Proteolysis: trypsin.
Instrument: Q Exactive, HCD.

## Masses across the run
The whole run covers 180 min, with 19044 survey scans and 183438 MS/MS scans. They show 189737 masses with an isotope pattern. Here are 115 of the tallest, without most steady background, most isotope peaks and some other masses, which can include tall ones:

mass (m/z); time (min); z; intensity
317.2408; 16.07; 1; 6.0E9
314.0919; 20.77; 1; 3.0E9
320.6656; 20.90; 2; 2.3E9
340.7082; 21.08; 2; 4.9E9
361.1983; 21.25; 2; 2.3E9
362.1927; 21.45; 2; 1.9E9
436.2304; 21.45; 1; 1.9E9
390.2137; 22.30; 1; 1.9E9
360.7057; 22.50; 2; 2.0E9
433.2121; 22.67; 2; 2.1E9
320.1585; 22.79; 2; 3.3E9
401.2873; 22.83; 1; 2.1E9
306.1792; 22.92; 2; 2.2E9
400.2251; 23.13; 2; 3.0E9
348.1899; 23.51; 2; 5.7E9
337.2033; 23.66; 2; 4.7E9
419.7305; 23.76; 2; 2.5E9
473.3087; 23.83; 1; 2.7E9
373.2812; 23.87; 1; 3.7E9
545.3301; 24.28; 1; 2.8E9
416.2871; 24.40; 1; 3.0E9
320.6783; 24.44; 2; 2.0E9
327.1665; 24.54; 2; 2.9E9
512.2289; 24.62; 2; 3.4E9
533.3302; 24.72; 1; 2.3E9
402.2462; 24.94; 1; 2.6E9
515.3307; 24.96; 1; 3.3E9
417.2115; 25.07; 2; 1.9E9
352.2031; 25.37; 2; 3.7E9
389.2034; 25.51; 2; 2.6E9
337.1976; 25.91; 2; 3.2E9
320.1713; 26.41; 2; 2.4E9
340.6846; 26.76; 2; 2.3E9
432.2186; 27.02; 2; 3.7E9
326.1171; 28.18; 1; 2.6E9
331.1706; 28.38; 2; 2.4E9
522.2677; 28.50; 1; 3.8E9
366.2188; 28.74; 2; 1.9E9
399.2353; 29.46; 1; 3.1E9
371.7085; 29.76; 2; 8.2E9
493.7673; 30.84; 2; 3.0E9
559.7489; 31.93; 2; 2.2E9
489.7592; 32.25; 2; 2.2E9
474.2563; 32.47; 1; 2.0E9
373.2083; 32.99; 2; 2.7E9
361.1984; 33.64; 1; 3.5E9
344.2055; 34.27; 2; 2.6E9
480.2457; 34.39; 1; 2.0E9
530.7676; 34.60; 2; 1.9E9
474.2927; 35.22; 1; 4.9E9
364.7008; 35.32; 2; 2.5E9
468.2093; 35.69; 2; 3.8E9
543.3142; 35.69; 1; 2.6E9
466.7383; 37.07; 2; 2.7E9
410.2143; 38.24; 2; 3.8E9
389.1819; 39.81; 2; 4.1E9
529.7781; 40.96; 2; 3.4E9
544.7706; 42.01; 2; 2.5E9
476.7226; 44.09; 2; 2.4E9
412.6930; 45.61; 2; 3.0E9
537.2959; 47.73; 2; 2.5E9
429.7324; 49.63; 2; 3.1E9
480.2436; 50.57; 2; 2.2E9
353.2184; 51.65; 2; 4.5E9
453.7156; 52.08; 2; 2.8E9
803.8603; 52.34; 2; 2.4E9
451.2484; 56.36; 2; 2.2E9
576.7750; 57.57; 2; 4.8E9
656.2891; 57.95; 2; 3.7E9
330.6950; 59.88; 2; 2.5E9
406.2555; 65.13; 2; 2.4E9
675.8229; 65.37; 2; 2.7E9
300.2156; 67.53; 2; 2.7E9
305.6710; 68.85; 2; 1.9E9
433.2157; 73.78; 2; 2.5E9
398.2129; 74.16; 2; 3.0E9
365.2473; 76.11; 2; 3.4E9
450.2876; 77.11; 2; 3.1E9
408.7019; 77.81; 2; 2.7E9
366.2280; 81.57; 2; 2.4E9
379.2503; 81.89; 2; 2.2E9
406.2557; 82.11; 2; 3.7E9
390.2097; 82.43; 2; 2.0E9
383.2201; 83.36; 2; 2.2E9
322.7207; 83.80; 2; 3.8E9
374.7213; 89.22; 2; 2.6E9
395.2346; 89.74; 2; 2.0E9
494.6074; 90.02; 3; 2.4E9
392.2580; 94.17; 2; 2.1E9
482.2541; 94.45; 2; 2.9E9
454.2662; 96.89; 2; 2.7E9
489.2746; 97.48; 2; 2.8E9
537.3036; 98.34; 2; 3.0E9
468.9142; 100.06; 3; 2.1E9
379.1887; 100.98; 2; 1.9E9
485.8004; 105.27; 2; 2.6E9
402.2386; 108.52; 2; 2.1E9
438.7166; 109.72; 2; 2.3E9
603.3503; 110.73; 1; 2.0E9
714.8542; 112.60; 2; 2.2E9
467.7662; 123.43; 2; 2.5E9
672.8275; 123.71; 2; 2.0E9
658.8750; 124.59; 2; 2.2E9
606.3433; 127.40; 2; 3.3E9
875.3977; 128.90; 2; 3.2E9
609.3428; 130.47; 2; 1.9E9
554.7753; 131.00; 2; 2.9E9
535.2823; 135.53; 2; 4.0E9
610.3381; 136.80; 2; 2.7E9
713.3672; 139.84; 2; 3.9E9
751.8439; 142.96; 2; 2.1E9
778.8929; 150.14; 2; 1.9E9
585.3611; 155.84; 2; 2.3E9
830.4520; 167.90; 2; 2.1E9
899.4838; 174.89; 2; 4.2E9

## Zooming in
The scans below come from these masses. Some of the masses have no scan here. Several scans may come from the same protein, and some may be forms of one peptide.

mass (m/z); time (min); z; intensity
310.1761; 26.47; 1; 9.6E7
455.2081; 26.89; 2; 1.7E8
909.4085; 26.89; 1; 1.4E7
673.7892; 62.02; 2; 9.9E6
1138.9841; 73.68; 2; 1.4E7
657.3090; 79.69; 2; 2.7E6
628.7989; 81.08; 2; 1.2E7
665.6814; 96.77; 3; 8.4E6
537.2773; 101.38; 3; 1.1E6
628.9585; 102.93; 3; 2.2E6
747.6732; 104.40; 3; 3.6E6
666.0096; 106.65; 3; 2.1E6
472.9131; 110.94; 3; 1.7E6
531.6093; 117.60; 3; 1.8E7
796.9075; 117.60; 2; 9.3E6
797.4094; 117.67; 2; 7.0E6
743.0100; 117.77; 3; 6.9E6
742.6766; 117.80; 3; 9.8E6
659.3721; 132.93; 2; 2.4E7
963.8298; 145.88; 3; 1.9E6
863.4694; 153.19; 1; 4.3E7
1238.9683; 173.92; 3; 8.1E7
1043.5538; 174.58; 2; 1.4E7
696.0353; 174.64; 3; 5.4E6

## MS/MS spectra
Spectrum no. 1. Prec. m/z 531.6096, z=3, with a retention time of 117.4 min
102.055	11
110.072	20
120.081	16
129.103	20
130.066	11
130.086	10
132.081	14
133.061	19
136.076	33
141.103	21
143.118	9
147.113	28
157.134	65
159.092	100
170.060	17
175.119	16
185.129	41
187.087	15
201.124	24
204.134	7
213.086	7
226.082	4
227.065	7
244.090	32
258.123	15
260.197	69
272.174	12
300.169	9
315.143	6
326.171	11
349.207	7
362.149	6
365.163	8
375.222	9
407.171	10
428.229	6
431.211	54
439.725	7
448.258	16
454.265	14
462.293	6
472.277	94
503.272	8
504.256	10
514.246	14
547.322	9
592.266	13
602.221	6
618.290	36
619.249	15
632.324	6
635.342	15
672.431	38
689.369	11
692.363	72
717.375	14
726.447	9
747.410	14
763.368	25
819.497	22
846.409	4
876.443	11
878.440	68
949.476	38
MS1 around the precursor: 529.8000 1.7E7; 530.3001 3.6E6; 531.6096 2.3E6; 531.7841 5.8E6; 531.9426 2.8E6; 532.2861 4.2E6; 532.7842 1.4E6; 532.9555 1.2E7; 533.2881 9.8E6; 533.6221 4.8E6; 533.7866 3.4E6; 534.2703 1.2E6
Sequence: RPSYNVEEAVGMLK (prob. 0.99)
From: Mitochondrial ribosomal protein L1 (MRPL1, A0A8V0XS57)
Marked peaks:
- y1 +K, 147.113
- y2 +L, 260.197
- y4 +GM, 448.258
- y5 +V, 547.322
- y7 +EA, 747.410
- y8 +E, 876.443
- b4, 504.256
- b5 +N, 618.290
- b6 +V, 717.375
- b7 +E, 846.409
- y1-H2O, 129.103
- y1-NH3, 130.086
- a6, 689.369
- Imm-E, 102.055
- Imm-Y, 136.076

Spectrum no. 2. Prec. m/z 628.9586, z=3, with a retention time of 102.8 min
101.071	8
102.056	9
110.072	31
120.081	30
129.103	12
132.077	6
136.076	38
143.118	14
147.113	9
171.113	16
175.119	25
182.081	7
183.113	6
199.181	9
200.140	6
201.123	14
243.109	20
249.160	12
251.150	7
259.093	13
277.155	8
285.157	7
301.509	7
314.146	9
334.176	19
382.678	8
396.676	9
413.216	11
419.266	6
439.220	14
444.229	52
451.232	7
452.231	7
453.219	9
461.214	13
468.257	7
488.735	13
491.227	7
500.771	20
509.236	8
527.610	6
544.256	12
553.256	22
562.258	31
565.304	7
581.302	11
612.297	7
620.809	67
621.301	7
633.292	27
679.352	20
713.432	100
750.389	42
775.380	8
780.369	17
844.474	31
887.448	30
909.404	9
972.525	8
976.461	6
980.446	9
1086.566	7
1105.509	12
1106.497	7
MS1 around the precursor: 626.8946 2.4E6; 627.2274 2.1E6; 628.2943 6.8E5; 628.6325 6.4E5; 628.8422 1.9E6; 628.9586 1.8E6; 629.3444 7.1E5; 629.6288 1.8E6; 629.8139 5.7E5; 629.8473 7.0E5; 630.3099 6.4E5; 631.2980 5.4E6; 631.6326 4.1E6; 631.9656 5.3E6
Sequence: GDYHRYLAEFATGNDR (prob. 0.99)
From: 14-3-3 protein epsilon (YWHAE, Q5ZMT0)
Marked peaks:
- y1 +R, 175.119
- y4 +GND, 461.214
- y5 +T, 562.258
- y6 +A, 633.292
- y7 +F, 780.369
- y8 +E, 909.404
- y9 +A, 980.446
- y13++, 775.380
- b6++, 396.676
- b7++ +L, 453.219
- b8 +A, 976.461
- b8++, 488.735
- b9 +E, 1105.509
- b9++, 553.256
- y5-H2O, 544.256
- Imm-E, 102.056
- Imm-H, 110.072
- Imm-F, 120.081
- Imm-Y, 136.076
Likely also present: VANQMPSLLQR/2 at m/z 628.84, with b2 171.113, b3 285.157, b4 413.216, y6 713.432, y7 844.474, y8 972.525

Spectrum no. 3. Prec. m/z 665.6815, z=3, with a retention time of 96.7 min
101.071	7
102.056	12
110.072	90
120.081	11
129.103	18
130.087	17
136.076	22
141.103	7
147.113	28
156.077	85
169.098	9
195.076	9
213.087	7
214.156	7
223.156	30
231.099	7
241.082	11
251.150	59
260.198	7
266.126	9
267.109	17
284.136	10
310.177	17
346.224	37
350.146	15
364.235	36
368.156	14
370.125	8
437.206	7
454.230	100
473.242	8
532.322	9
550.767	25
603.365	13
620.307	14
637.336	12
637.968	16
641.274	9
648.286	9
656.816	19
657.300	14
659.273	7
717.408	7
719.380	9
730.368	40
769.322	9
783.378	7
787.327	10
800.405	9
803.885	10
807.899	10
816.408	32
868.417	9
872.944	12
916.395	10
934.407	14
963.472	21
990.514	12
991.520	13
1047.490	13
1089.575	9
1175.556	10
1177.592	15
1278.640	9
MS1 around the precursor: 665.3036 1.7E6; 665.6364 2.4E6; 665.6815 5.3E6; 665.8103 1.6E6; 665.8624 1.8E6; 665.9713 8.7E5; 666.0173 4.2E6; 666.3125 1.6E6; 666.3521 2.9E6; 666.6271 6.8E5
Sequence: HLIPAANTGESK(+57.02)VFYYK (prob. 0.75)
From: 14-3-3 protein epsilon (YWHAE, Q5ZMT0), if the peptide is right
Marked peaks:
- y1 +K, 147.113
- y2 +Y, 310.177
- y3 +Y, 473.242
- y4 +F, 620.307
- y5 +V, 719.380
- y7 +SK(+57.02), 991.520
- y9 +GE, 1177.592
- y10 +T, 1278.640
- y14++, 816.408
- y15++ +I, 872.944
- b2 +HL, 251.150
- b3 +I, 364.235
- b5 +PA, 532.322
- b6 +A, 603.365
- b7 +N, 717.408
- y1-H2O, 129.103
- y1-NH3, 130.087
- y14-NH3++, 807.899
- b3-H2O, 346.224
- a2, 223.156
- int(PA-CO), 141.103
- int(PA), 169.098
- Imm-E, 102.056
- Imm-H, 110.072
- Imm-F, 120.081
- Imm-Y, 136.076

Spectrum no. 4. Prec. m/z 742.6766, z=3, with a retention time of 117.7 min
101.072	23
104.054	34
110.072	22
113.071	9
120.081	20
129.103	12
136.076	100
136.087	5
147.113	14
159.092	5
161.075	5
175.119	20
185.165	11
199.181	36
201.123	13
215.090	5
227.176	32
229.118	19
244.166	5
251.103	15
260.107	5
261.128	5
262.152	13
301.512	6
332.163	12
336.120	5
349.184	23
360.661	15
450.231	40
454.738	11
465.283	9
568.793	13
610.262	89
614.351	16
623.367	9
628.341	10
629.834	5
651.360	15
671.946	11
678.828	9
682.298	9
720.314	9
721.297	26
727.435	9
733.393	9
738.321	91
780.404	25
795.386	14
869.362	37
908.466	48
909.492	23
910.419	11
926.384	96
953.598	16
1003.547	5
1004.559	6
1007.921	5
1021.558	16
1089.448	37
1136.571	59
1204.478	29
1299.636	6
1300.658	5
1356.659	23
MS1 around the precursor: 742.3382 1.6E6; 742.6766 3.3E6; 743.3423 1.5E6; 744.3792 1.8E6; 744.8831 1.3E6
Sequence: LLTHWEQIDYGMQC(+57.02)TSSR selected as M+1 (prob. 0.99)
From: ORM1-like protein 2 (ORMDL2, Q5ZIU0)
Marked peaks:
- y1 +R, 175.119
- y2 +S, 262.152
- y3 +S, 349.184
- y4 +T, 450.231
- y5 +C(+57.02), 610.262
- y6 +Q, 738.321
- y7 +M, 869.362
- y8 +G, 926.384
- y9 +Y, 1089.448
- y10 +D, 1204.478
- b2 +LL, 227.176
- b4 +TH, 465.283
- b5 +W, 651.360
- b6 +E, 780.404
- b7 +Q, 908.466
- b7++, 454.738
- b8 +I, 1021.558
- b9 +D, 1136.571
- b9++, 568.793
- b10 +Y, 1299.636
- b11 +G, 1356.659
- b11++, 678.828
- y6-H2O, 720.314
- y6-NH3, 721.297
- y6-H2O++, 360.661
- b8-H2O, 1003.547
- a2, 199.181
- a5, 623.367
- int(ID-CO), 201.123
- int(ID), 229.118
- int(MQ), 260.107
- int(DYG), 336.120
- Imm-Q, 101.072
- Imm-M, 104.054
- Imm-H, 110.072
- Imm-Y, 136.076
- Imm-W, 159.092
- b8-H2O iso1, 1004.559

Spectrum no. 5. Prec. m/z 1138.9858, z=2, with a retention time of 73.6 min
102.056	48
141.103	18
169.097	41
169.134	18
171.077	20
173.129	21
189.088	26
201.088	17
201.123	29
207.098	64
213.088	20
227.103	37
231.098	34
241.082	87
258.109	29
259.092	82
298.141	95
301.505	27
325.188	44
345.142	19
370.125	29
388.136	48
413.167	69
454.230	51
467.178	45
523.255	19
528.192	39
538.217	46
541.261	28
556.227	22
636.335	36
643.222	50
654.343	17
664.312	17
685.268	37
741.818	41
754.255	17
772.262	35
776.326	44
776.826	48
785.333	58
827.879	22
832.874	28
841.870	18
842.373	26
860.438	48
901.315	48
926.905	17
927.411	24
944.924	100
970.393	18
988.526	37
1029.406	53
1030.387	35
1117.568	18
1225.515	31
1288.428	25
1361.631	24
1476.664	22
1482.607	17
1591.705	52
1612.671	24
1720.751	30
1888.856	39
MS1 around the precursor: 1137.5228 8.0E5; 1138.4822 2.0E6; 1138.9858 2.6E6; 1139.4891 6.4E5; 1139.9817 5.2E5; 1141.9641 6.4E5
Sequence: EEEPAEDDDEEKPVQESIST selected as M+1 (prob. 0.99)
From: Mitochondrial ribosomal protein L1 (MRPL1, A0A8V0XS57)
Marked peaks:
- y2 +ST, 207.098
- y6, 664.312
- y8 +PV, 860.438
- y9 +K, 988.526
- y10 +E, 1117.568
- y12 +DE, 1361.631
- y13 +D, 1476.664
- y14 +D, 1591.705
- y15 +E, 1720.751
- y17 +PA, 1888.856
- y17++, 944.924
- b2 +EE, 259.092
- b3 +E, 388.136
- b5 +PA, 556.227
- b6 +E, 685.268
- b11, 1288.428
- b14 +KPV, 1612.671
- y2-H2O, 189.088
- b2-H2O, 241.082
- b3-H2O, 370.125
- b4-H2O, 467.178
- b5-H2O, 538.217
- b17-NH3++, 970.393
- a1, 102.056
- a2, 231.098
- int(PA-CO), 141.103
- int(PA), 169.097
- int(SI-CO), 173.129
- int(AE), 201.088
- int(SI), 201.123
- int(EP), 227.103
- int(QE), 258.109
- int(EPA), 298.141
- int(PVQ), 325.188
- int(QES), 345.142
- int(PAED), 413.167
- int(PVQE), 454.230
- int(PAEDD), 528.192
- int(PVQES), 541.261
- int(PAEDDD), 643.222
- int(PVQESI), 654.343

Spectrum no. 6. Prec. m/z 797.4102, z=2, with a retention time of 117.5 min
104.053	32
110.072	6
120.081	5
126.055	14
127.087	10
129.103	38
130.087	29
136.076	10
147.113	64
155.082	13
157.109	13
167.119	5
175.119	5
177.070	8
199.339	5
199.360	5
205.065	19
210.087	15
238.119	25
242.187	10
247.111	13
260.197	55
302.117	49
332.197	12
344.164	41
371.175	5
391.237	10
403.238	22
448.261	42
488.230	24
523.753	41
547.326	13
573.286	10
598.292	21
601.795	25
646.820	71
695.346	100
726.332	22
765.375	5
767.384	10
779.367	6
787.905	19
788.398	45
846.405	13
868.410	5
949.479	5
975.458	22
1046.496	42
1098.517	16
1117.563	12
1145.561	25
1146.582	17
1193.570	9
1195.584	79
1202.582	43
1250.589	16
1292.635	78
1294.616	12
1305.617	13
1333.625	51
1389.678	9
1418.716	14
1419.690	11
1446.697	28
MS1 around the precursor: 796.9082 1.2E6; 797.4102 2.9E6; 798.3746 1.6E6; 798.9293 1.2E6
Sequence: RPSYNVEEAVGMLK selected as M+1 (prob. 0.99)
From: Mitochondrial ribosomal protein L1 (MRPL1, A0A8V0XS57)
Marked peaks:
- y1 +K, 147.113
- y2 +L, 260.197
- y3 +M, 391.237
- y4 +G, 448.261
- y5 +V, 547.326
- b7, 846.405
- b8 +E, 975.458
- b8++, 488.230
- b9 +A, 1046.496
- b9++, 523.753
- b10 +V, 1145.561
- b10++, 573.286
- b11 +G, 1202.582
- b11++, 601.795
- b12 +M, 1333.625
- b13 +L, 1446.697
- y1-H2O, 129.103
- y1-NH3, 130.087
- y2-H2O, 242.187
- y13-H2O, 1418.716
- y13-NH3, 1419.690
- a10, 1117.563
- precursor-H2O++, 787.905
- precursor-NH3++, 788.398
- Imm-M, 104.053
- Imm-Y, 136.076

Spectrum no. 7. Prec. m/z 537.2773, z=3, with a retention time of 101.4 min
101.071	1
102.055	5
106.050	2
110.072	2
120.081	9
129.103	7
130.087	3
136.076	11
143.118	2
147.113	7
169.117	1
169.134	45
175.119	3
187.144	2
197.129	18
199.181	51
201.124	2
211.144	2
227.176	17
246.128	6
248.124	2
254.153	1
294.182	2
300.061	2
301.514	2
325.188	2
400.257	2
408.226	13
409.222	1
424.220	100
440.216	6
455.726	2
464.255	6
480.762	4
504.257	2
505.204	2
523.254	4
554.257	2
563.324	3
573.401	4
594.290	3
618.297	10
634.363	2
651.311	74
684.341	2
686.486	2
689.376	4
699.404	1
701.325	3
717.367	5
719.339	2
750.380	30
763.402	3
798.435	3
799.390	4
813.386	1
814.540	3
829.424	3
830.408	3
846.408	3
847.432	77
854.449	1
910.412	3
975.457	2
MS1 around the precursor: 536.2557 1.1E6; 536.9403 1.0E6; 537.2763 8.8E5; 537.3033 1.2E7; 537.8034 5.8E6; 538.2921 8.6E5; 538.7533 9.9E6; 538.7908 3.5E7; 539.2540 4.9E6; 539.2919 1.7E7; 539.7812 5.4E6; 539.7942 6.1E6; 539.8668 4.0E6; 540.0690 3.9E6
Sequence: RPSYNVEEAVGM(+15.99)LK selected as M+1 (prob. 0.90)
From: Mitochondrial ribosomal protein L1 (MRPL1, A0A8V0XS57)
Marked peaks:
- y1 +K, 147.113
- y4 +GM(+15.99)L, 464.255
- y5 +V, 563.324
- y6 +A, 634.363
- y7 +E, 763.402
- b4, 504.257
- b5 +N, 618.297
- b6 +V, 717.367
- b7 +E, 846.408
- b8 +E, 975.457
- y1-H2O, 129.103
- y1-NH3, 130.087
- y4-CH4SO, 400.257
- y7-CH4SO, 699.404
- a6, 689.376
- Imm-E, 102.055
- Imm-Y, 136.076

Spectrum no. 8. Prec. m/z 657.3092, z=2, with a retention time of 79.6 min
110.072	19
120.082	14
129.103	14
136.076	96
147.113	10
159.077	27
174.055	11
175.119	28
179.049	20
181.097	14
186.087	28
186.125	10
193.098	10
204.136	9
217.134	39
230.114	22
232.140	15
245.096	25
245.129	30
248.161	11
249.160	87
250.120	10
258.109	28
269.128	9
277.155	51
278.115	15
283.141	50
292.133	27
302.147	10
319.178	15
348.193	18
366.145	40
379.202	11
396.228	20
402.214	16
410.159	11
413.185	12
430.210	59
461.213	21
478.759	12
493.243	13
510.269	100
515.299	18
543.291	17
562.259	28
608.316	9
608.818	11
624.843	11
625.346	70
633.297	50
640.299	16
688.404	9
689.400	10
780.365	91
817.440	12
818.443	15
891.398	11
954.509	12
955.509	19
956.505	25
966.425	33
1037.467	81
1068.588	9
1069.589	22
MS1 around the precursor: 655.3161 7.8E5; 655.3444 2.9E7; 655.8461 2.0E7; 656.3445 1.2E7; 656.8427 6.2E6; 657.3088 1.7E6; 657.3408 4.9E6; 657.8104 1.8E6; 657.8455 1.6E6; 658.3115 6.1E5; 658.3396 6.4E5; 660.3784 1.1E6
Against scan 2, the neutral mass is about 571.25 Da lighter. Shared peaks include scan 2's y1, y4, y5, y6 and y7.
Sequence: YLAE(+57.02)FATGNDR (prob. 0.90)
From: 14-3-3 protein epsilon (YWHAE, Q5ZMT0)
Marked peaks:
- y1 +R, 175.119
- y4 +GND, 461.213
- y5 +T, 562.259
- y6 +A, 633.297
- y7 +F, 780.365
- y8 +E(+57.02), 966.425
- y9 +A, 1037.467
- b2 +YL, 277.155
- b3 +A, 348.193
- a2, 249.160
- int(ATG), 230.114
- Imm-F, 120.082
- Imm-Y, 136.076

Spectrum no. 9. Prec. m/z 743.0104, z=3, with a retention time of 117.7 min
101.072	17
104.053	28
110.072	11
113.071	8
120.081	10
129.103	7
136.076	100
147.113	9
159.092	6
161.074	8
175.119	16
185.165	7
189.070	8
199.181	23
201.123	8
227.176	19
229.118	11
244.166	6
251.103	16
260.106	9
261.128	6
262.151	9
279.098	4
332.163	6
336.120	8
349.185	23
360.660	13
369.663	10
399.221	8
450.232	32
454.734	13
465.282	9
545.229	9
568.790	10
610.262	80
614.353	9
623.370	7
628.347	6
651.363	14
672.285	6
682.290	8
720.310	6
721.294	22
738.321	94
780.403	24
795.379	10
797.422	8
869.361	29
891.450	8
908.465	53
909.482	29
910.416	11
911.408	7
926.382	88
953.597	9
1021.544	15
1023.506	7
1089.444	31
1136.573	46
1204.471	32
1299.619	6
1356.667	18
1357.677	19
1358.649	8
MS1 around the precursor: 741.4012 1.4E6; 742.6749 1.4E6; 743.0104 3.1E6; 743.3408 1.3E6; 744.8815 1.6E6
Sequence: LLTHWEQIDYGMQC(+57.02)TSSR selected as M+2 (prob. 0.99)
From: ORM1-like protein 2 (ORMDL2, Q5ZIU0)
Marked peaks:
- y1 +R, 175.119
- y2 +S, 262.151
- y3 +S, 349.185
- y4 +T, 450.232
- y5 +C(+57.02), 610.262
- y6 +Q, 738.321
- y6++, 369.663
- y7 +M, 869.361
- y8 +G, 926.382
- y9 +Y, 1089.444
- y9++, 545.229
- y10 +D, 1204.471
- b2 +LL, 227.176
- b4 +TH, 465.282
- b5 +W, 651.363
- b6 +E, 780.403
- b7 +Q, 908.465
- b7++, 454.734
- b8 +I, 1021.544
- b9 +D, 1136.573
- b9++, 568.790
- b11 +YG, 1356.667
- y6-H2O, 720.310
- y6-NH3, 721.294
- y6-H2O++, 360.660
- a2, 199.181
- a5, 623.370
- int(GM-CO), 161.074
- int(GM), 189.070
- int(ID-CO), 201.123
- int(ID), 229.118
- int(DY-CO), 251.103
- int(MQ), 260.106
- int(DY), 279.098
- int(DYG), 336.120
- Imm-Q, 101.072
- Imm-M, 104.053
- Imm-H, 110.072
- Imm-Y, 136.076
- Imm-W, 159.092
- b11 iso1, 1357.677

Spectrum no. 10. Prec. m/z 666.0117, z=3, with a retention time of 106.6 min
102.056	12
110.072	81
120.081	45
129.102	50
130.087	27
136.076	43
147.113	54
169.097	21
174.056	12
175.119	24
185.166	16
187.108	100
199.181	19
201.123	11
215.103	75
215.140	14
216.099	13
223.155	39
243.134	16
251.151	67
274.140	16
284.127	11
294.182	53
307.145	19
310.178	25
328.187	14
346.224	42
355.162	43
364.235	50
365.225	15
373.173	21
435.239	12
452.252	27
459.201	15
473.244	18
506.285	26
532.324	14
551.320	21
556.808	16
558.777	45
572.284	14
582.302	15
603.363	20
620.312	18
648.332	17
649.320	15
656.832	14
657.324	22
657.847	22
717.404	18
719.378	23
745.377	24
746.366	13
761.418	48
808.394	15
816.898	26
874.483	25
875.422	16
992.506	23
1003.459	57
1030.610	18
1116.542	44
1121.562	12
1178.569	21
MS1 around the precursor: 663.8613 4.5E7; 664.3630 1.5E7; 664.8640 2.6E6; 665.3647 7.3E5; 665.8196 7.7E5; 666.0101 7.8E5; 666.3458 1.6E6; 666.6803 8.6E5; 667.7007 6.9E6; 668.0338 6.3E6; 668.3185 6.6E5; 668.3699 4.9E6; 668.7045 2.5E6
Sequence: HLIPAANTGESK(+58.01)VFYYK (prob. 0.75)
From: 14-3-3 protein epsilon (YWHAE, Q5ZMT0), if the peptide is right
Marked peaks:
- y1 +K, 147.113
- y2 +Y, 310.178
- y3 +Y, 473.244
- y4 +F, 620.312
- y5 +V, 719.378
- y7 +SK(+58.01), 992.506
- y8 +E, 1121.562
- y9 +G, 1178.569
- y14++, 816.898
- b2 +HL, 251.151
- b3 +I, 364.235
- b5 +PA, 532.324
- b6 +A, 603.363
- b7 +N, 717.404
- y1-H2O, 129.102
- y1-NH3, 130.087
- y14-NH3++, 808.394
- b3-H2O, 346.224
- a2, 223.155
- Imm-E, 102.056
- Imm-H, 110.072
- Imm-F, 120.081
- Imm-Y, 136.076

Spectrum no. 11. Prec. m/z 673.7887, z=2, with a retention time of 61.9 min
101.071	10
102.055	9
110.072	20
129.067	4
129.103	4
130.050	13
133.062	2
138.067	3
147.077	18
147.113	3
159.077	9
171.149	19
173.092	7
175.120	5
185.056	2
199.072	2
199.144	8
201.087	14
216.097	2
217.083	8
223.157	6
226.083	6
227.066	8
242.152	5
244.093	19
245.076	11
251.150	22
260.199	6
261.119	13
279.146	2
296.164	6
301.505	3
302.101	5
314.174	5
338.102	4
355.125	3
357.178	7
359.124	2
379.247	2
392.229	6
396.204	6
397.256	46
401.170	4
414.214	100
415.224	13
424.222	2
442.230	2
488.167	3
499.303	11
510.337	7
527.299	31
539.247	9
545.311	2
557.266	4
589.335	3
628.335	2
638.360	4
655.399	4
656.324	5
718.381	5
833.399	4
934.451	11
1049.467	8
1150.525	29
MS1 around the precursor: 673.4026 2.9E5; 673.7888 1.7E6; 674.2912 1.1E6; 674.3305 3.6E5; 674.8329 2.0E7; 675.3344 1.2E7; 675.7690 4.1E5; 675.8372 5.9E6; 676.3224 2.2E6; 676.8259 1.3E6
Sequence: EALQDVE(+57.02)DENQ (prob. 0.50); or EALQDVEDE(+57.02)NQ (prob. 0.20); or EALQDVED(+57.02)ENQ (prob. 0.05)
From: 14-3-3 protein epsilon (YWHAE, Q5ZMT0), if the peptide is right
Marked peaks (top candidate):
- y1 +Q, 147.077
- y2 +N, 261.119
- b2 +EA, 201.087
- b3 +L, 314.174
- b4 +Q, 442.230
- b5 +D, 557.266
- b6 +V, 656.324
- y1-H2O, 129.067
- y1-NH3, 130.050
- y2-NH3, 244.093
- y4-NH3, 488.167
- b3-H2O, 296.164
- b4-H2O, 424.222
- b5-H2O, 539.247
- a1, 102.055
- a2, 173.092
- a6, 628.335
- int(LQD), 357.178
- int(DVE(+57.02)), 401.170
- Imm-Q, 101.071

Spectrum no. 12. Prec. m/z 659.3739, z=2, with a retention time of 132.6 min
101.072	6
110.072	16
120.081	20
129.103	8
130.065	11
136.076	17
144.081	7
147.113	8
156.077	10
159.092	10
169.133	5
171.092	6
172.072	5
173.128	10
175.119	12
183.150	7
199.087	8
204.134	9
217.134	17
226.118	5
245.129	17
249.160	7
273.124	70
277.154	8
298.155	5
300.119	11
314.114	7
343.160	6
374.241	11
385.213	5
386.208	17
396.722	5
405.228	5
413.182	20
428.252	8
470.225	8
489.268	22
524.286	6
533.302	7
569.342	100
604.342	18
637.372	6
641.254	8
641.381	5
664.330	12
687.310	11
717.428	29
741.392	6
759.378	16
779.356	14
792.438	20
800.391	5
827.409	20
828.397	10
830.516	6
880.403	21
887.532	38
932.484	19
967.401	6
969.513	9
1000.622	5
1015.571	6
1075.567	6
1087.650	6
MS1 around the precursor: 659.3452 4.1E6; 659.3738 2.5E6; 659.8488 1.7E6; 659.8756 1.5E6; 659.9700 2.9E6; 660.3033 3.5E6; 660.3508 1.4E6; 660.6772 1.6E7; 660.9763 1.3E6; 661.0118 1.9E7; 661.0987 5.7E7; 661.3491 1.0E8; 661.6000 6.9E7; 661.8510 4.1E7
Sequence: ETSIGILATAVSR (prob. 0.99)
From: N-fatty-acyl-amino acid synthase/hydrolase PM20D1 (PM20D1, Q5ZL18)
Marked peaks:
- y1 +R, 175.119
- y5, 533.302
- y6 +A, 604.342
- y7 +L, 717.428
- y8 +I, 830.516
- y9 +G, 887.532
- y10 +I, 1000.622
- y11 +S, 1087.650
- b3-H2O, 300.119
- b5-H2O, 470.225

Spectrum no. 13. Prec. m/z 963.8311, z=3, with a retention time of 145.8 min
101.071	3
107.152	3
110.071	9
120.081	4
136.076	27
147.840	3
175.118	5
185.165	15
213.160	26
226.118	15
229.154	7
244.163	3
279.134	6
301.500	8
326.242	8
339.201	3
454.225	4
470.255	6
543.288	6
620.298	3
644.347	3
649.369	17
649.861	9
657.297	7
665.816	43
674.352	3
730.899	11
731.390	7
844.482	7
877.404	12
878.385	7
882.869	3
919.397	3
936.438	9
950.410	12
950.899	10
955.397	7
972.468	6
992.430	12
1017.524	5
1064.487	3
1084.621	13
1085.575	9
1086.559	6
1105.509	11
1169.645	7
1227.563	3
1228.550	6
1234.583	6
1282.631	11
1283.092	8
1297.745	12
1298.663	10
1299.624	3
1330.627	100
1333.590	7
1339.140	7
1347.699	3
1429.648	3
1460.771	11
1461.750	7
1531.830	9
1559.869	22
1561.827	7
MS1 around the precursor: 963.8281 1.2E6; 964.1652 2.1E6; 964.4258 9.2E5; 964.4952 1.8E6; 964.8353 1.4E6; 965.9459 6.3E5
Sequence: IVIFQSRPEVQYVPQLDQETENTR (prob. 0.90)
From: Transmembrane protein 59 (RCJMB04_5n16, Q5ZLJ8)
Marked peaks:
- y1 +R, 175.118
- y5, 620.298
- y7 +QE, 877.404
- y8 +D, 992.430
- y9 +L, 1105.509
- y11 +PQ, 1330.627
- y11++, 665.816
- y21++, 1282.631
- y22++ +I, 1339.140
- b2 +IV, 213.160
- b3 +I, 326.242
- b10, 1169.645
- b11 +Q, 1297.745
- b11++, 649.369
- b12 +Y, 1460.771
- b12++, 730.899
- b13 +V, 1559.869
- y11-NH3++, 657.297
- b22-H2O++, 1298.663
- a2, 185.165
- int(PQ), 226.118
- int(PQL), 339.201
- Imm-Q, 101.071
- Imm-F, 120.081
- Imm-Y, 136.076

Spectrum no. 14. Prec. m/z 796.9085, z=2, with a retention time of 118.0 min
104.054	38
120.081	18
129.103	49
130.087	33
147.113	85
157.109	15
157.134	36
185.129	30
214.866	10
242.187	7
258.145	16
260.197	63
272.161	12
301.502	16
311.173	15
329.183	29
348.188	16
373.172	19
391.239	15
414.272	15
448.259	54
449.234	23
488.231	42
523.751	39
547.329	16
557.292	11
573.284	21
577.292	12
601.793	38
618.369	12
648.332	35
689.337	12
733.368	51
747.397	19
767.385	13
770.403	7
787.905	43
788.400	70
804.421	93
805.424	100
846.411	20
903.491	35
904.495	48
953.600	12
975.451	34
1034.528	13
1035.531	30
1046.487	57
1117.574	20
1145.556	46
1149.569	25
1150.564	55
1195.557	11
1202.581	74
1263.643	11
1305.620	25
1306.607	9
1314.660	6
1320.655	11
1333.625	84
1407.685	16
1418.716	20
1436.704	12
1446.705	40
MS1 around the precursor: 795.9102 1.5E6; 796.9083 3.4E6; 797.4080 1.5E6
Same neutral mass as scan 1, at another charge. Shared peaks include that scan's b7, y1, y2, y4 and y5.
Sequence: RPSYNVEEAVGMLK (prob. 0.99)
From: Mitochondrial ribosomal protein L1 (MRPL1, A0A8V0XS57)
Marked peaks:
- y1 +K, 147.113
- y2 +L, 260.197
- y3 +M, 391.239
- y4 +G, 448.259
- y5 +V, 547.329
- y6 +A, 618.369
- y13, 1436.704
- b7, 846.411
- b8 +E, 975.451
- b8++, 488.231
- b9 +A, 1046.487
- b9++, 523.751
- b10 +V, 1145.556
- b10++, 573.284
- b11 +G, 1202.581
- b11++, 601.793
- b12 +M, 1333.625
- b13 +L, 1446.705
- y1-H2O, 129.103
- y1-NH3, 130.087
- y2-H2O, 242.187
- a12, 1305.620
- a13, 1418.716
- precursor-H2O++, 787.905
- precursor-NH3++, 788.400
- Imm-M, 104.054

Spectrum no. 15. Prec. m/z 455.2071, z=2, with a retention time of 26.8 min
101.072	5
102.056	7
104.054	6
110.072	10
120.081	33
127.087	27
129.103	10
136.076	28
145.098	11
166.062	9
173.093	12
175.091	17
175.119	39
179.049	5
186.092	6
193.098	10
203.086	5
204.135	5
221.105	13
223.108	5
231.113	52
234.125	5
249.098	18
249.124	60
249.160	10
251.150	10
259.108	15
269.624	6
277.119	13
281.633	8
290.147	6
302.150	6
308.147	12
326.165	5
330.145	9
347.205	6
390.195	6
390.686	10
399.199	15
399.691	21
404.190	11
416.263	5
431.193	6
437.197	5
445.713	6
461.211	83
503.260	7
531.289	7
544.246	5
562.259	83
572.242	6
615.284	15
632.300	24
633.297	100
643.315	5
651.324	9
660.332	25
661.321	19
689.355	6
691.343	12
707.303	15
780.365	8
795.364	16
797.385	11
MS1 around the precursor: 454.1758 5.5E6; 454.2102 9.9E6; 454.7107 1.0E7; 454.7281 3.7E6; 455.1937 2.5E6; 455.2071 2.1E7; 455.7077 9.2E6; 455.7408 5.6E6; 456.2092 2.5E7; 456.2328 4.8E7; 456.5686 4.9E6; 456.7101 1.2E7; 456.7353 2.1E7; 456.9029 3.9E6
Compared with scan 8, this peptide measures about 404.20 Da lighter. Recurring here: that scan's y1, y4, y5, y6 and y7.
Sequence: EFATGNDR (prob. 0.99)
From: 14-3-3 protein epsilon (YWHAE, Q5ZMT0)
Marked peaks:
- y1 +R, 175.119
- y2 +D, 290.147
- y3 +N, 404.190
- y4 +G, 461.211
- y5 +T, 562.259
- y5++, 281.633
- y6 +A, 633.297
- y7 +F, 780.365
- y7++, 390.686
- b2 +EF, 277.119
- y5-H2O, 544.246
- y6-H2O, 615.284
- y6-H2O++, 308.147
- b2-H2O, 259.108
- b3-H2O, 330.145
- b4-H2O, 431.193
- a1, 102.056
- a2, 249.124
- int(AT-CO), 145.098
- int(AT), 173.093
- Imm-F, 120.081

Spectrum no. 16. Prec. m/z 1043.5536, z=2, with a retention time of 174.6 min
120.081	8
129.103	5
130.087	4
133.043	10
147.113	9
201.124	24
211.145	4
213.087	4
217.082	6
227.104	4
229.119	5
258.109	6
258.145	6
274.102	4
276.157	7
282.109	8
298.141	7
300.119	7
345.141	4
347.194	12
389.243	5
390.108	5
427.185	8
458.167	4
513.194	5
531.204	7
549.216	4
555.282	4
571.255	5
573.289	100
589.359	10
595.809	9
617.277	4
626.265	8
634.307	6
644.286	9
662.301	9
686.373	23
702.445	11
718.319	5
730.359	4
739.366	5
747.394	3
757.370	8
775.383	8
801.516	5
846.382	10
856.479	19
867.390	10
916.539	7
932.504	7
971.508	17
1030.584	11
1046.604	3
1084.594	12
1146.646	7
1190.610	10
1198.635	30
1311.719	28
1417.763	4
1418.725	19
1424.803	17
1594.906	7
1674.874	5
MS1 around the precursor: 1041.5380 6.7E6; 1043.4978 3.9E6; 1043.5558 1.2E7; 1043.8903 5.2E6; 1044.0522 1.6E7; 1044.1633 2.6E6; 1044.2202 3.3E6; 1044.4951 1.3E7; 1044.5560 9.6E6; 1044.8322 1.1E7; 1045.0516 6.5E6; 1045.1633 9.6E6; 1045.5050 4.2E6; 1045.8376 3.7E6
Sequence: SSTSEGLLLNLDGLLPEAEK (prob. 0.99)
From: Mitochondrial ribosomal protein L1 (MRPL1, A0A8V0XS57)
Marked peaks:
- y1 +K, 147.113
- y2 +E, 276.157
- y3 +A, 347.194
- y5 +PE, 573.289
- y6 +L, 686.373
- y8 +GL, 856.479
- y9 +D, 971.508
- y10 +L, 1084.594
- y11 +N, 1198.635
- y12 +L, 1311.719
- y13 +L, 1424.803
- y15 +GL, 1594.906
- b6, 549.216
- b7 +L, 662.301
- b8 +L, 775.383
- y1-H2O, 129.103
- y1-NH3, 130.087
- y2-H2O, 258.145
- y5-H2O, 555.282
- b3-H2O, 258.109
- b4-H2O, 345.141
- b6-H2O, 531.204
- b7-H2O, 644.286
- b8-H2O, 757.370
- a7, 634.307
- a8, 747.394
- int(LD-CO), 201.124
- int(LP), 211.145
- int(SE), 217.082
- int(PE), 227.104
- int(LD), 229.119
- int(SEG), 274.102
- int(PEA), 298.141
- int(PEAE), 427.185

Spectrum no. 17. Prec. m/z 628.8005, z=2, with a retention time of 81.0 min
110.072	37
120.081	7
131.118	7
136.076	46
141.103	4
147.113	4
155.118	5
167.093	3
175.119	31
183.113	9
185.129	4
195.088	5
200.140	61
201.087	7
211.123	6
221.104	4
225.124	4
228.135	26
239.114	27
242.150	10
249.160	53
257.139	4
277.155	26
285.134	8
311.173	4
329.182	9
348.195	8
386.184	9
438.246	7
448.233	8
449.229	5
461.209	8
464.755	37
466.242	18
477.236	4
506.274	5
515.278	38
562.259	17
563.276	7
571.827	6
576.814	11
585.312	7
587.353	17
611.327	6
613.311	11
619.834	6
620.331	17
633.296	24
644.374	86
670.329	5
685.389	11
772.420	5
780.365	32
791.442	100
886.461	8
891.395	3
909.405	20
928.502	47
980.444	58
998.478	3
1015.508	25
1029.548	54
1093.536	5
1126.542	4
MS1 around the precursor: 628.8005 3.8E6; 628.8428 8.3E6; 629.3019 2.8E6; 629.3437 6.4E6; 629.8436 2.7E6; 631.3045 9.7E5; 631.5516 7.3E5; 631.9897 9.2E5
Against scan 8, the neutral mass is about 57.02 Da lighter. Recurring here: scan 8's b2, b3, y1, y4, y5, y6 and y7. Moved by the same mass: that scan's y8 to 909.405, y9 to 980.444.
Sequence: YLAEFATGNDR (prob. 0.99)
From: 14-3-3 protein epsilon (YWHAE, Q5ZMT0)
Marked peaks:
- y1 +R, 175.119
- y4 +GND, 461.209
- y5 +T, 562.259
- y6 +A, 633.296
- y7 +F, 780.365
- y8 +E, 909.405
- y9 +A, 980.444
- y10 +L, 1093.536
- b2 +YL, 277.155
- b3 +A, 348.195
- b4 +E, 477.236
- y8-H2O, 891.395
- a2, 249.160
- Imm-F, 120.081
- Imm-Y, 136.076
Likely also present: NITHFGPTTLR/2 at m/z 628.84, with b2 228.135, b3 329.182, b4 466.242, y5 587.353, b5 613.311, y6 644.374, b6 670.329, y7 791.442, y8 928.502, y9 1029.548

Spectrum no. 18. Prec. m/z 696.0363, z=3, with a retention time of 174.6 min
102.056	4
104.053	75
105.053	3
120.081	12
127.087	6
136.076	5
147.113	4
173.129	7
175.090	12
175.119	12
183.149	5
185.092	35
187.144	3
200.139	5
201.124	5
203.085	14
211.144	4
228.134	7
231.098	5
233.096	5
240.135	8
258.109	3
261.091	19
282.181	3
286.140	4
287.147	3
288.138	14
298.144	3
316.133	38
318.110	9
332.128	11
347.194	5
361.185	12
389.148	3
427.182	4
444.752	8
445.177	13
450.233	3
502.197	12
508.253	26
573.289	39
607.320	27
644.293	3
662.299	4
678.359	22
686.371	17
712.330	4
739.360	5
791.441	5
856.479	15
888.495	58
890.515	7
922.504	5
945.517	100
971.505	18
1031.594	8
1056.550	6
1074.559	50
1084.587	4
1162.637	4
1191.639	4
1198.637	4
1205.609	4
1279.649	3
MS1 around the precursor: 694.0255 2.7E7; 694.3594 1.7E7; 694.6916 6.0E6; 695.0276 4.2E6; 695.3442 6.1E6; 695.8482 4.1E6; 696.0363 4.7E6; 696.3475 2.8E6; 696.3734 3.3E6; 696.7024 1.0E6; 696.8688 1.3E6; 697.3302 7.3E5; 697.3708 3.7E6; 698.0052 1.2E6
Same neutral mass as scan 16, in a different charge state and at about the same time. Recurring here: that scan's y1, y3, y5, y6, y8, y9, y10 and y11.
Sequence: SSTSEGLLLNLDGLLPEAEK (prob. 0.90)
From: Mitochondrial ribosomal protein L1 (MRPL1, A0A8V0XS57)
Marked peaks:
- y1 +K, 147.113
- y3 +AE, 347.194
- y5 +PE, 573.289
- y5++, 287.147
- y6 +L, 686.371
- y8 +GL, 856.479
- y9 +D, 971.505
- y10 +L, 1084.587
- y11 +N, 1198.637
- b7, 662.299
- b3-H2O, 258.109
- b7-H2O, 644.293
- Imm-E, 102.056

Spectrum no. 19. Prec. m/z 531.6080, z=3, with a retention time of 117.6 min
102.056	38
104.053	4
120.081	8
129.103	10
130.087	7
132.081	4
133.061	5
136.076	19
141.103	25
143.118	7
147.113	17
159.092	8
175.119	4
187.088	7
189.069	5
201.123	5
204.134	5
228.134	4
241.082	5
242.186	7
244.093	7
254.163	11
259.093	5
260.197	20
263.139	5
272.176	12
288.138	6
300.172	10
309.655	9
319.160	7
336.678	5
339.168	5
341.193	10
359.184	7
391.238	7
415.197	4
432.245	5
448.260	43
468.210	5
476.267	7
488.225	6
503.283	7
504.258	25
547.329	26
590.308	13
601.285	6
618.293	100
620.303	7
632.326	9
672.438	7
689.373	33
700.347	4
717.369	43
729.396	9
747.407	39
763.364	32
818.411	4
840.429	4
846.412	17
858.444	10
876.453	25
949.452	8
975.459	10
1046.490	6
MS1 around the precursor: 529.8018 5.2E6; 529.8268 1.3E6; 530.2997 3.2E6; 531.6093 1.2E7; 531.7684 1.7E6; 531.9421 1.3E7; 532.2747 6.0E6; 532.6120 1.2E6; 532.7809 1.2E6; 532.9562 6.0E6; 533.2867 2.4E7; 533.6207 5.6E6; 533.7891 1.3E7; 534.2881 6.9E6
The same neutral mass as scan 14, in a different charge state and at about the same time. Recurring here: scan 14's b7, b8, b9, y1, y2, y3, y4 and y5.
Sequence: RPSYNVEEAVGMLK (prob. 0.99)
From: Mitochondrial ribosomal protein L1 (MRPL1, A0A8V0XS57)
Marked peaks:
- y1 +K, 147.113
- y2 +L, 260.197
- y3 +M, 391.238
- y4 +G, 448.260
- y5 +V, 547.329
- y7 +EA, 747.407
- y8 +E, 876.453
- b2 +RP, 254.163
- b3 +S, 341.193
- b4 +Y, 504.258
- b5++ +N, 309.655
- b6 +V, 717.369
- b6++, 359.184
- b7 +E, 846.412
- b8 +E, 975.459
- b9 +A, 1046.490
- y1-H2O, 129.103
- y1-NH3, 130.087
- y2-H2O, 242.186
- y7-H2O, 729.396
- y8-H2O, 858.444
- b6-NH3, 700.347
- b7-NH3++, 415.197
- a6, 689.373
- a7, 818.411
- int(GM), 189.069
- int(AVG), 228.134
- int(EE-H2O), 241.082
- int(EE), 259.093
- int(VGM), 288.138
- Imm-E, 102.056
- Imm-M, 104.053
- Imm-Y, 136.076

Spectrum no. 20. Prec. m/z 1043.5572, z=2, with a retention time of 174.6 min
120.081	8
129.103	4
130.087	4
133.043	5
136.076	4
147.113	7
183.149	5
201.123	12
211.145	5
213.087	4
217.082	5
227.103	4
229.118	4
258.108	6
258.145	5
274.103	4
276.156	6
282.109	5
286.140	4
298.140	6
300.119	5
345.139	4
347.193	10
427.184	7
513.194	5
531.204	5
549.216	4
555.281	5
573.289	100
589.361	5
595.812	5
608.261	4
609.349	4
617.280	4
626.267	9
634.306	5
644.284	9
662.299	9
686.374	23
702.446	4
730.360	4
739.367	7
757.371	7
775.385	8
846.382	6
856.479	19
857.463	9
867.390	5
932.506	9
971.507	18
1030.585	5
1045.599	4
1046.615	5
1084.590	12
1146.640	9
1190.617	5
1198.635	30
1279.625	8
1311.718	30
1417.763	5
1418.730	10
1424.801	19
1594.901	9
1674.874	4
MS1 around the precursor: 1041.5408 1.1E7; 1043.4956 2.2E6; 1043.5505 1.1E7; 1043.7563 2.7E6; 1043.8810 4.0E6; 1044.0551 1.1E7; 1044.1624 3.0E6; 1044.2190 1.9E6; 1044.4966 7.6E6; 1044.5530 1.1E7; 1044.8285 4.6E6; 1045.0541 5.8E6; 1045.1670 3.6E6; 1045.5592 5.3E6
Same precursor as scan 16 and at about the same time. Recurring here: that scan's y6, y8, y9, y10, y11, y12, y13 and y15.
Sequence: SSTSEGLLLNLDGLLPEAEK (prob. 0.90)
From: Mitochondrial ribosomal protein L1 (MRPL1, A0A8V0XS57)
Marked peaks:
- y1 +K, 147.113
- y2 +E, 276.156
- y3 +A, 347.193
- y5 +PE, 573.289
- y6 +L, 686.374
- y8 +GL, 856.479
- y9 +D, 971.507
- y10 +L, 1084.590
- y11 +N, 1198.635
- y12 +L, 1311.718
- y13 +L, 1424.801
- y15 +GL, 1594.901
- b6, 549.216
- b7 +L, 662.299
- b8 +L, 775.385
- y1-H2O, 129.103
- y1-NH3, 130.087
- y2-H2O, 258.145
- y5-H2O, 555.281
- b3-H2O, 258.108
- b4-H2O, 345.139
- b6-H2O, 531.204
- b7-H2O, 644.284
- b8-H2O, 757.371
- a7, 634.306
- int(LP-CO), 183.149
- int(LD-CO), 201.123
- int(LP), 211.145
- int(SE), 217.082
- int(PE), 227.103
- int(LD), 229.118
- int(SEG), 274.103
- int(LDG), 286.140
- int(PEA), 298.140
- int(PEAE), 427.184

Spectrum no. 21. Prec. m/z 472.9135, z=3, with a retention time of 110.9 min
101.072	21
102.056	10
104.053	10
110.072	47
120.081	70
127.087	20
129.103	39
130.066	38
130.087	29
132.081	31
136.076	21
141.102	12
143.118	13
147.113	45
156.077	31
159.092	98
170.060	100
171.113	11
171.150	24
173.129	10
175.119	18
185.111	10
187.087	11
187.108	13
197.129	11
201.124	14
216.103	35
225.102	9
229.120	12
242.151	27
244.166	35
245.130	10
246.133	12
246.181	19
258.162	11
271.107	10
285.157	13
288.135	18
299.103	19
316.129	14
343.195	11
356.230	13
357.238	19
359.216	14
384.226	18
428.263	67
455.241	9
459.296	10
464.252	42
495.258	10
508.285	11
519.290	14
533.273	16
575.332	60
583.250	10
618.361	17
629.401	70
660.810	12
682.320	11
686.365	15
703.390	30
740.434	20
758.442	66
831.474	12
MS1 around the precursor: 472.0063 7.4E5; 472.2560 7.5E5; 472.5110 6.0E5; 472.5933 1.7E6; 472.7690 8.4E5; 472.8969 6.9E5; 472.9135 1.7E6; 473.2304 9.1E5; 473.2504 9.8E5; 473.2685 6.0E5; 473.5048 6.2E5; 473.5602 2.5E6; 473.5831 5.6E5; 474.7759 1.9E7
Sequence: KFQELDFTYPK selected as M+1 (prob. 0.65)
From: Mitochondrial ribosomal protein L1 (MRPL1, A0A8V0XS57), if the peptide is right
Marked peaks:
- y1 +K, 147.113
- y2 +P, 244.166
- y4 +TY, 508.285
- b4, 533.273
- y1-H2O, 129.103
- y1-NH3, 130.087
- y4-NH3++, 246.133
- b2-H2O, 258.162
- Imm-Q, 101.072
- Imm-E, 102.056
- Imm-F, 120.081
- Imm-Y, 136.076

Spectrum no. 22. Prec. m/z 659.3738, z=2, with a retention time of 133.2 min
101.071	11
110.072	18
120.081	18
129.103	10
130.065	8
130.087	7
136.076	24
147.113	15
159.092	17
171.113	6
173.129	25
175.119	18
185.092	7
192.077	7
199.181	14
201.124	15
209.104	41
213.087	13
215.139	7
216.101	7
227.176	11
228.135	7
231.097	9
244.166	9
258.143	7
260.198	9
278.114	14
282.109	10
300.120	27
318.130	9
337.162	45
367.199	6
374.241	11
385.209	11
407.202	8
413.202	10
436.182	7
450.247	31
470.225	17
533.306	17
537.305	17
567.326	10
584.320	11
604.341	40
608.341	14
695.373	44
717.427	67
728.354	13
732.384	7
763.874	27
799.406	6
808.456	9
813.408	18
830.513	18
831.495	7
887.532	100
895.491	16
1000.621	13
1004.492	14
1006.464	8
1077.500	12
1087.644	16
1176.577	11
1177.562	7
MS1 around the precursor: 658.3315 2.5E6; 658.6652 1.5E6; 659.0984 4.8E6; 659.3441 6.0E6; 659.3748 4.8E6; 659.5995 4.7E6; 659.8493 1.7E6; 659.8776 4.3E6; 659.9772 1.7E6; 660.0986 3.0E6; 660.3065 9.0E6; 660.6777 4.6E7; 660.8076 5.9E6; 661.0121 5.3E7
Same precursor as scan 12. Shared peaks include that scan's y1, y5, y6, y7, y8, y9, y10 and y11.
Sequence: ETSIGILATAVSR (prob. 0.99)
From: N-fatty-acyl-amino acid synthase/hydrolase PM20D1 (PM20D1, Q5ZL18)
Marked peaks:
- y1 +R, 175.119
- y5, 533.306
- y6 +A, 604.341
- y7 +L, 717.427
- y8 +I, 830.513
- y9 +G, 887.532
- y10 +I, 1000.621
- y11 +S, 1087.644
- b2 +ET, 231.097
- b3 +S, 318.130
- b2-H2O, 213.087
- b3-H2O, 300.120
- b4-H2O, 413.202
- b5-H2O, 470.225
- int(SIG), 258.143
Likely also present: AHQLPGQLTQEHDAVISLSAYNIK/4 at m/z 659.10, with y1 147.113, b2 209.104, y2 260.198, b3 337.162, y3 374.241, b4 450.247, y4 537.305, y5 608.341, y6 695.373, b7 732.384, y7 808.456, y8 895.491

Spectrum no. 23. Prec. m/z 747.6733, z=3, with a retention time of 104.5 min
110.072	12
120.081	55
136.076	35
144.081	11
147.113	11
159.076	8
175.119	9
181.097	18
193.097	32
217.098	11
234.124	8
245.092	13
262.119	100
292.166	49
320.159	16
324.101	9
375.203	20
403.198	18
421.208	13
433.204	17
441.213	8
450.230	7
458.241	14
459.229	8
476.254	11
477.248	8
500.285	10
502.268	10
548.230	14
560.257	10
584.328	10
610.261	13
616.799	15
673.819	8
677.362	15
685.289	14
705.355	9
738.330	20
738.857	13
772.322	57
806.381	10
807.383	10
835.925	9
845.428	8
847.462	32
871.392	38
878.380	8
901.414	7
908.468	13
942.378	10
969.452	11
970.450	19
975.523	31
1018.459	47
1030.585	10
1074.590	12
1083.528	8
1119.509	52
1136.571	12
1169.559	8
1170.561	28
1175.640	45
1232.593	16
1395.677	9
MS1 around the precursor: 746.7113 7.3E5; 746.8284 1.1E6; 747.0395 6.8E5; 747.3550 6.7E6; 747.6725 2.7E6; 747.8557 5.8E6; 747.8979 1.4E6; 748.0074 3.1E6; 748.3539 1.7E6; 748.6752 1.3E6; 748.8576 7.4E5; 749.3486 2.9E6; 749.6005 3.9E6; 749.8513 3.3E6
Sequence: LLTHWEQIDYGM(+15.99)QC(+57.02)TSSR (prob. 0.90)
From: ORM1-like protein 2 (ORMDL2, Q5ZIU0)
Marked peaks:
- y1 +R, 175.119
- y4 +TSS, 450.230
- y5 +C(+57.02), 610.261
- y6 +Q, 738.330
- y8 +GM(+15.99), 942.378
- b7, 908.468
- b9 +ID, 1136.571
- y4-NH3, 433.204
- y8-CH4SO, 878.380
- b8-H2O++, 502.268
- b13-H2O++, 807.383
- Imm-H, 110.072
- Imm-Y, 136.076
Likely also present: FNLTFVSHDGNDK/2 at m/z 747.35, with y1 147.113, b2 262.119, b3 375.203, b4 476.254, y5 548.230, y6 685.289, y7 772.322, y8 871.392, y9 1018.459, y10 1119.509, y11 1232.593

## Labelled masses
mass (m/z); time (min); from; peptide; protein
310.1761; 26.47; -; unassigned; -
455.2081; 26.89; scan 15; EFATGNDR; YWHAE
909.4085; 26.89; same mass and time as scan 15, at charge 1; EFATGNDR; YWHAE
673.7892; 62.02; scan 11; EALQDVE(+57.02)DENQ (uncertain); YWHAE, if the peptide is right
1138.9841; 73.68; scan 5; EEEPAEDDDEEKPVQESIST selected as M+1; MRPL1
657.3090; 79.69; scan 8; YLAE(+57.02)FATGNDR; YWHAE
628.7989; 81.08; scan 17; YLAEFATGNDR; YWHAE
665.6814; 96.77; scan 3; HLIPAANTGESK(+57.02)VFYYK (uncertain); YWHAE, if the peptide is right
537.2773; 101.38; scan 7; RPSYNVEEAVGM(+15.99)LK selected as M+1; MRPL1
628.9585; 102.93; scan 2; GDYHRYLAEFATGNDR; YWHAE
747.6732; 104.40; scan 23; LLTHWEQIDYGM(+15.99)QC(+57.02)TSSR; ORMDL2
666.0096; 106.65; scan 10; HLIPAANTGESK(+58.01)VFYYK (uncertain); YWHAE, if the peptide is right
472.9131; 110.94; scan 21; KFQELDFTYPK selected as M+1 (uncertain); MRPL1, if the peptide is right
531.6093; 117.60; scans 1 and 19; RPSYNVEEAVGMLK; MRPL1
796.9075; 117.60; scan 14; RPSYNVEEAVGMLK; MRPL1
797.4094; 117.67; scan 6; RPSYNVEEAVGMLK selected as M+1; MRPL1
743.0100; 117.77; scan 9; LLTHWEQIDYGMQC(+57.02)TSSR selected as M+2; ORMDL2
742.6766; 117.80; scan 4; LLTHWEQIDYGMQC(+57.02)TSSR selected as M+1; ORMDL2
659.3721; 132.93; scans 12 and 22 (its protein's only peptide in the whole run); ETSIGILATAVSR; PM20D1 (rests on one peptide)
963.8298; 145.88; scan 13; IVIFQSRPEVQYVPQLDQETENTR; Transmembrane protein 59 (Q5ZLJ8)
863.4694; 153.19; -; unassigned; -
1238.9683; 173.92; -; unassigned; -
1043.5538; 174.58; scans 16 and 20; SSTSEGLLLNLDGLLPEAEK; MRPL1
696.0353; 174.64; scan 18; SSTSEGLLLNLDGLLPEAEK; MRPL1

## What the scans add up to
- Scans 1, 5, 6, 7, 14, 16, 18, 19 and 20: 3 peptides of Mitochondrial ribosomal protein L1 (MRPL1, A0A8V0XS57). These scans cover residues 271-284, 472-491 and 496-515 of its 515 residues. Scan 21 may belong here too.
- Scans 2, 8, 15 and 17: 3 peptides of 14-3-3 protein epsilon (YWHAE, Q5ZMT0). These scans cover residues 126-141 of its 255 residues. Scans 3, 10 and 11 may belong here too.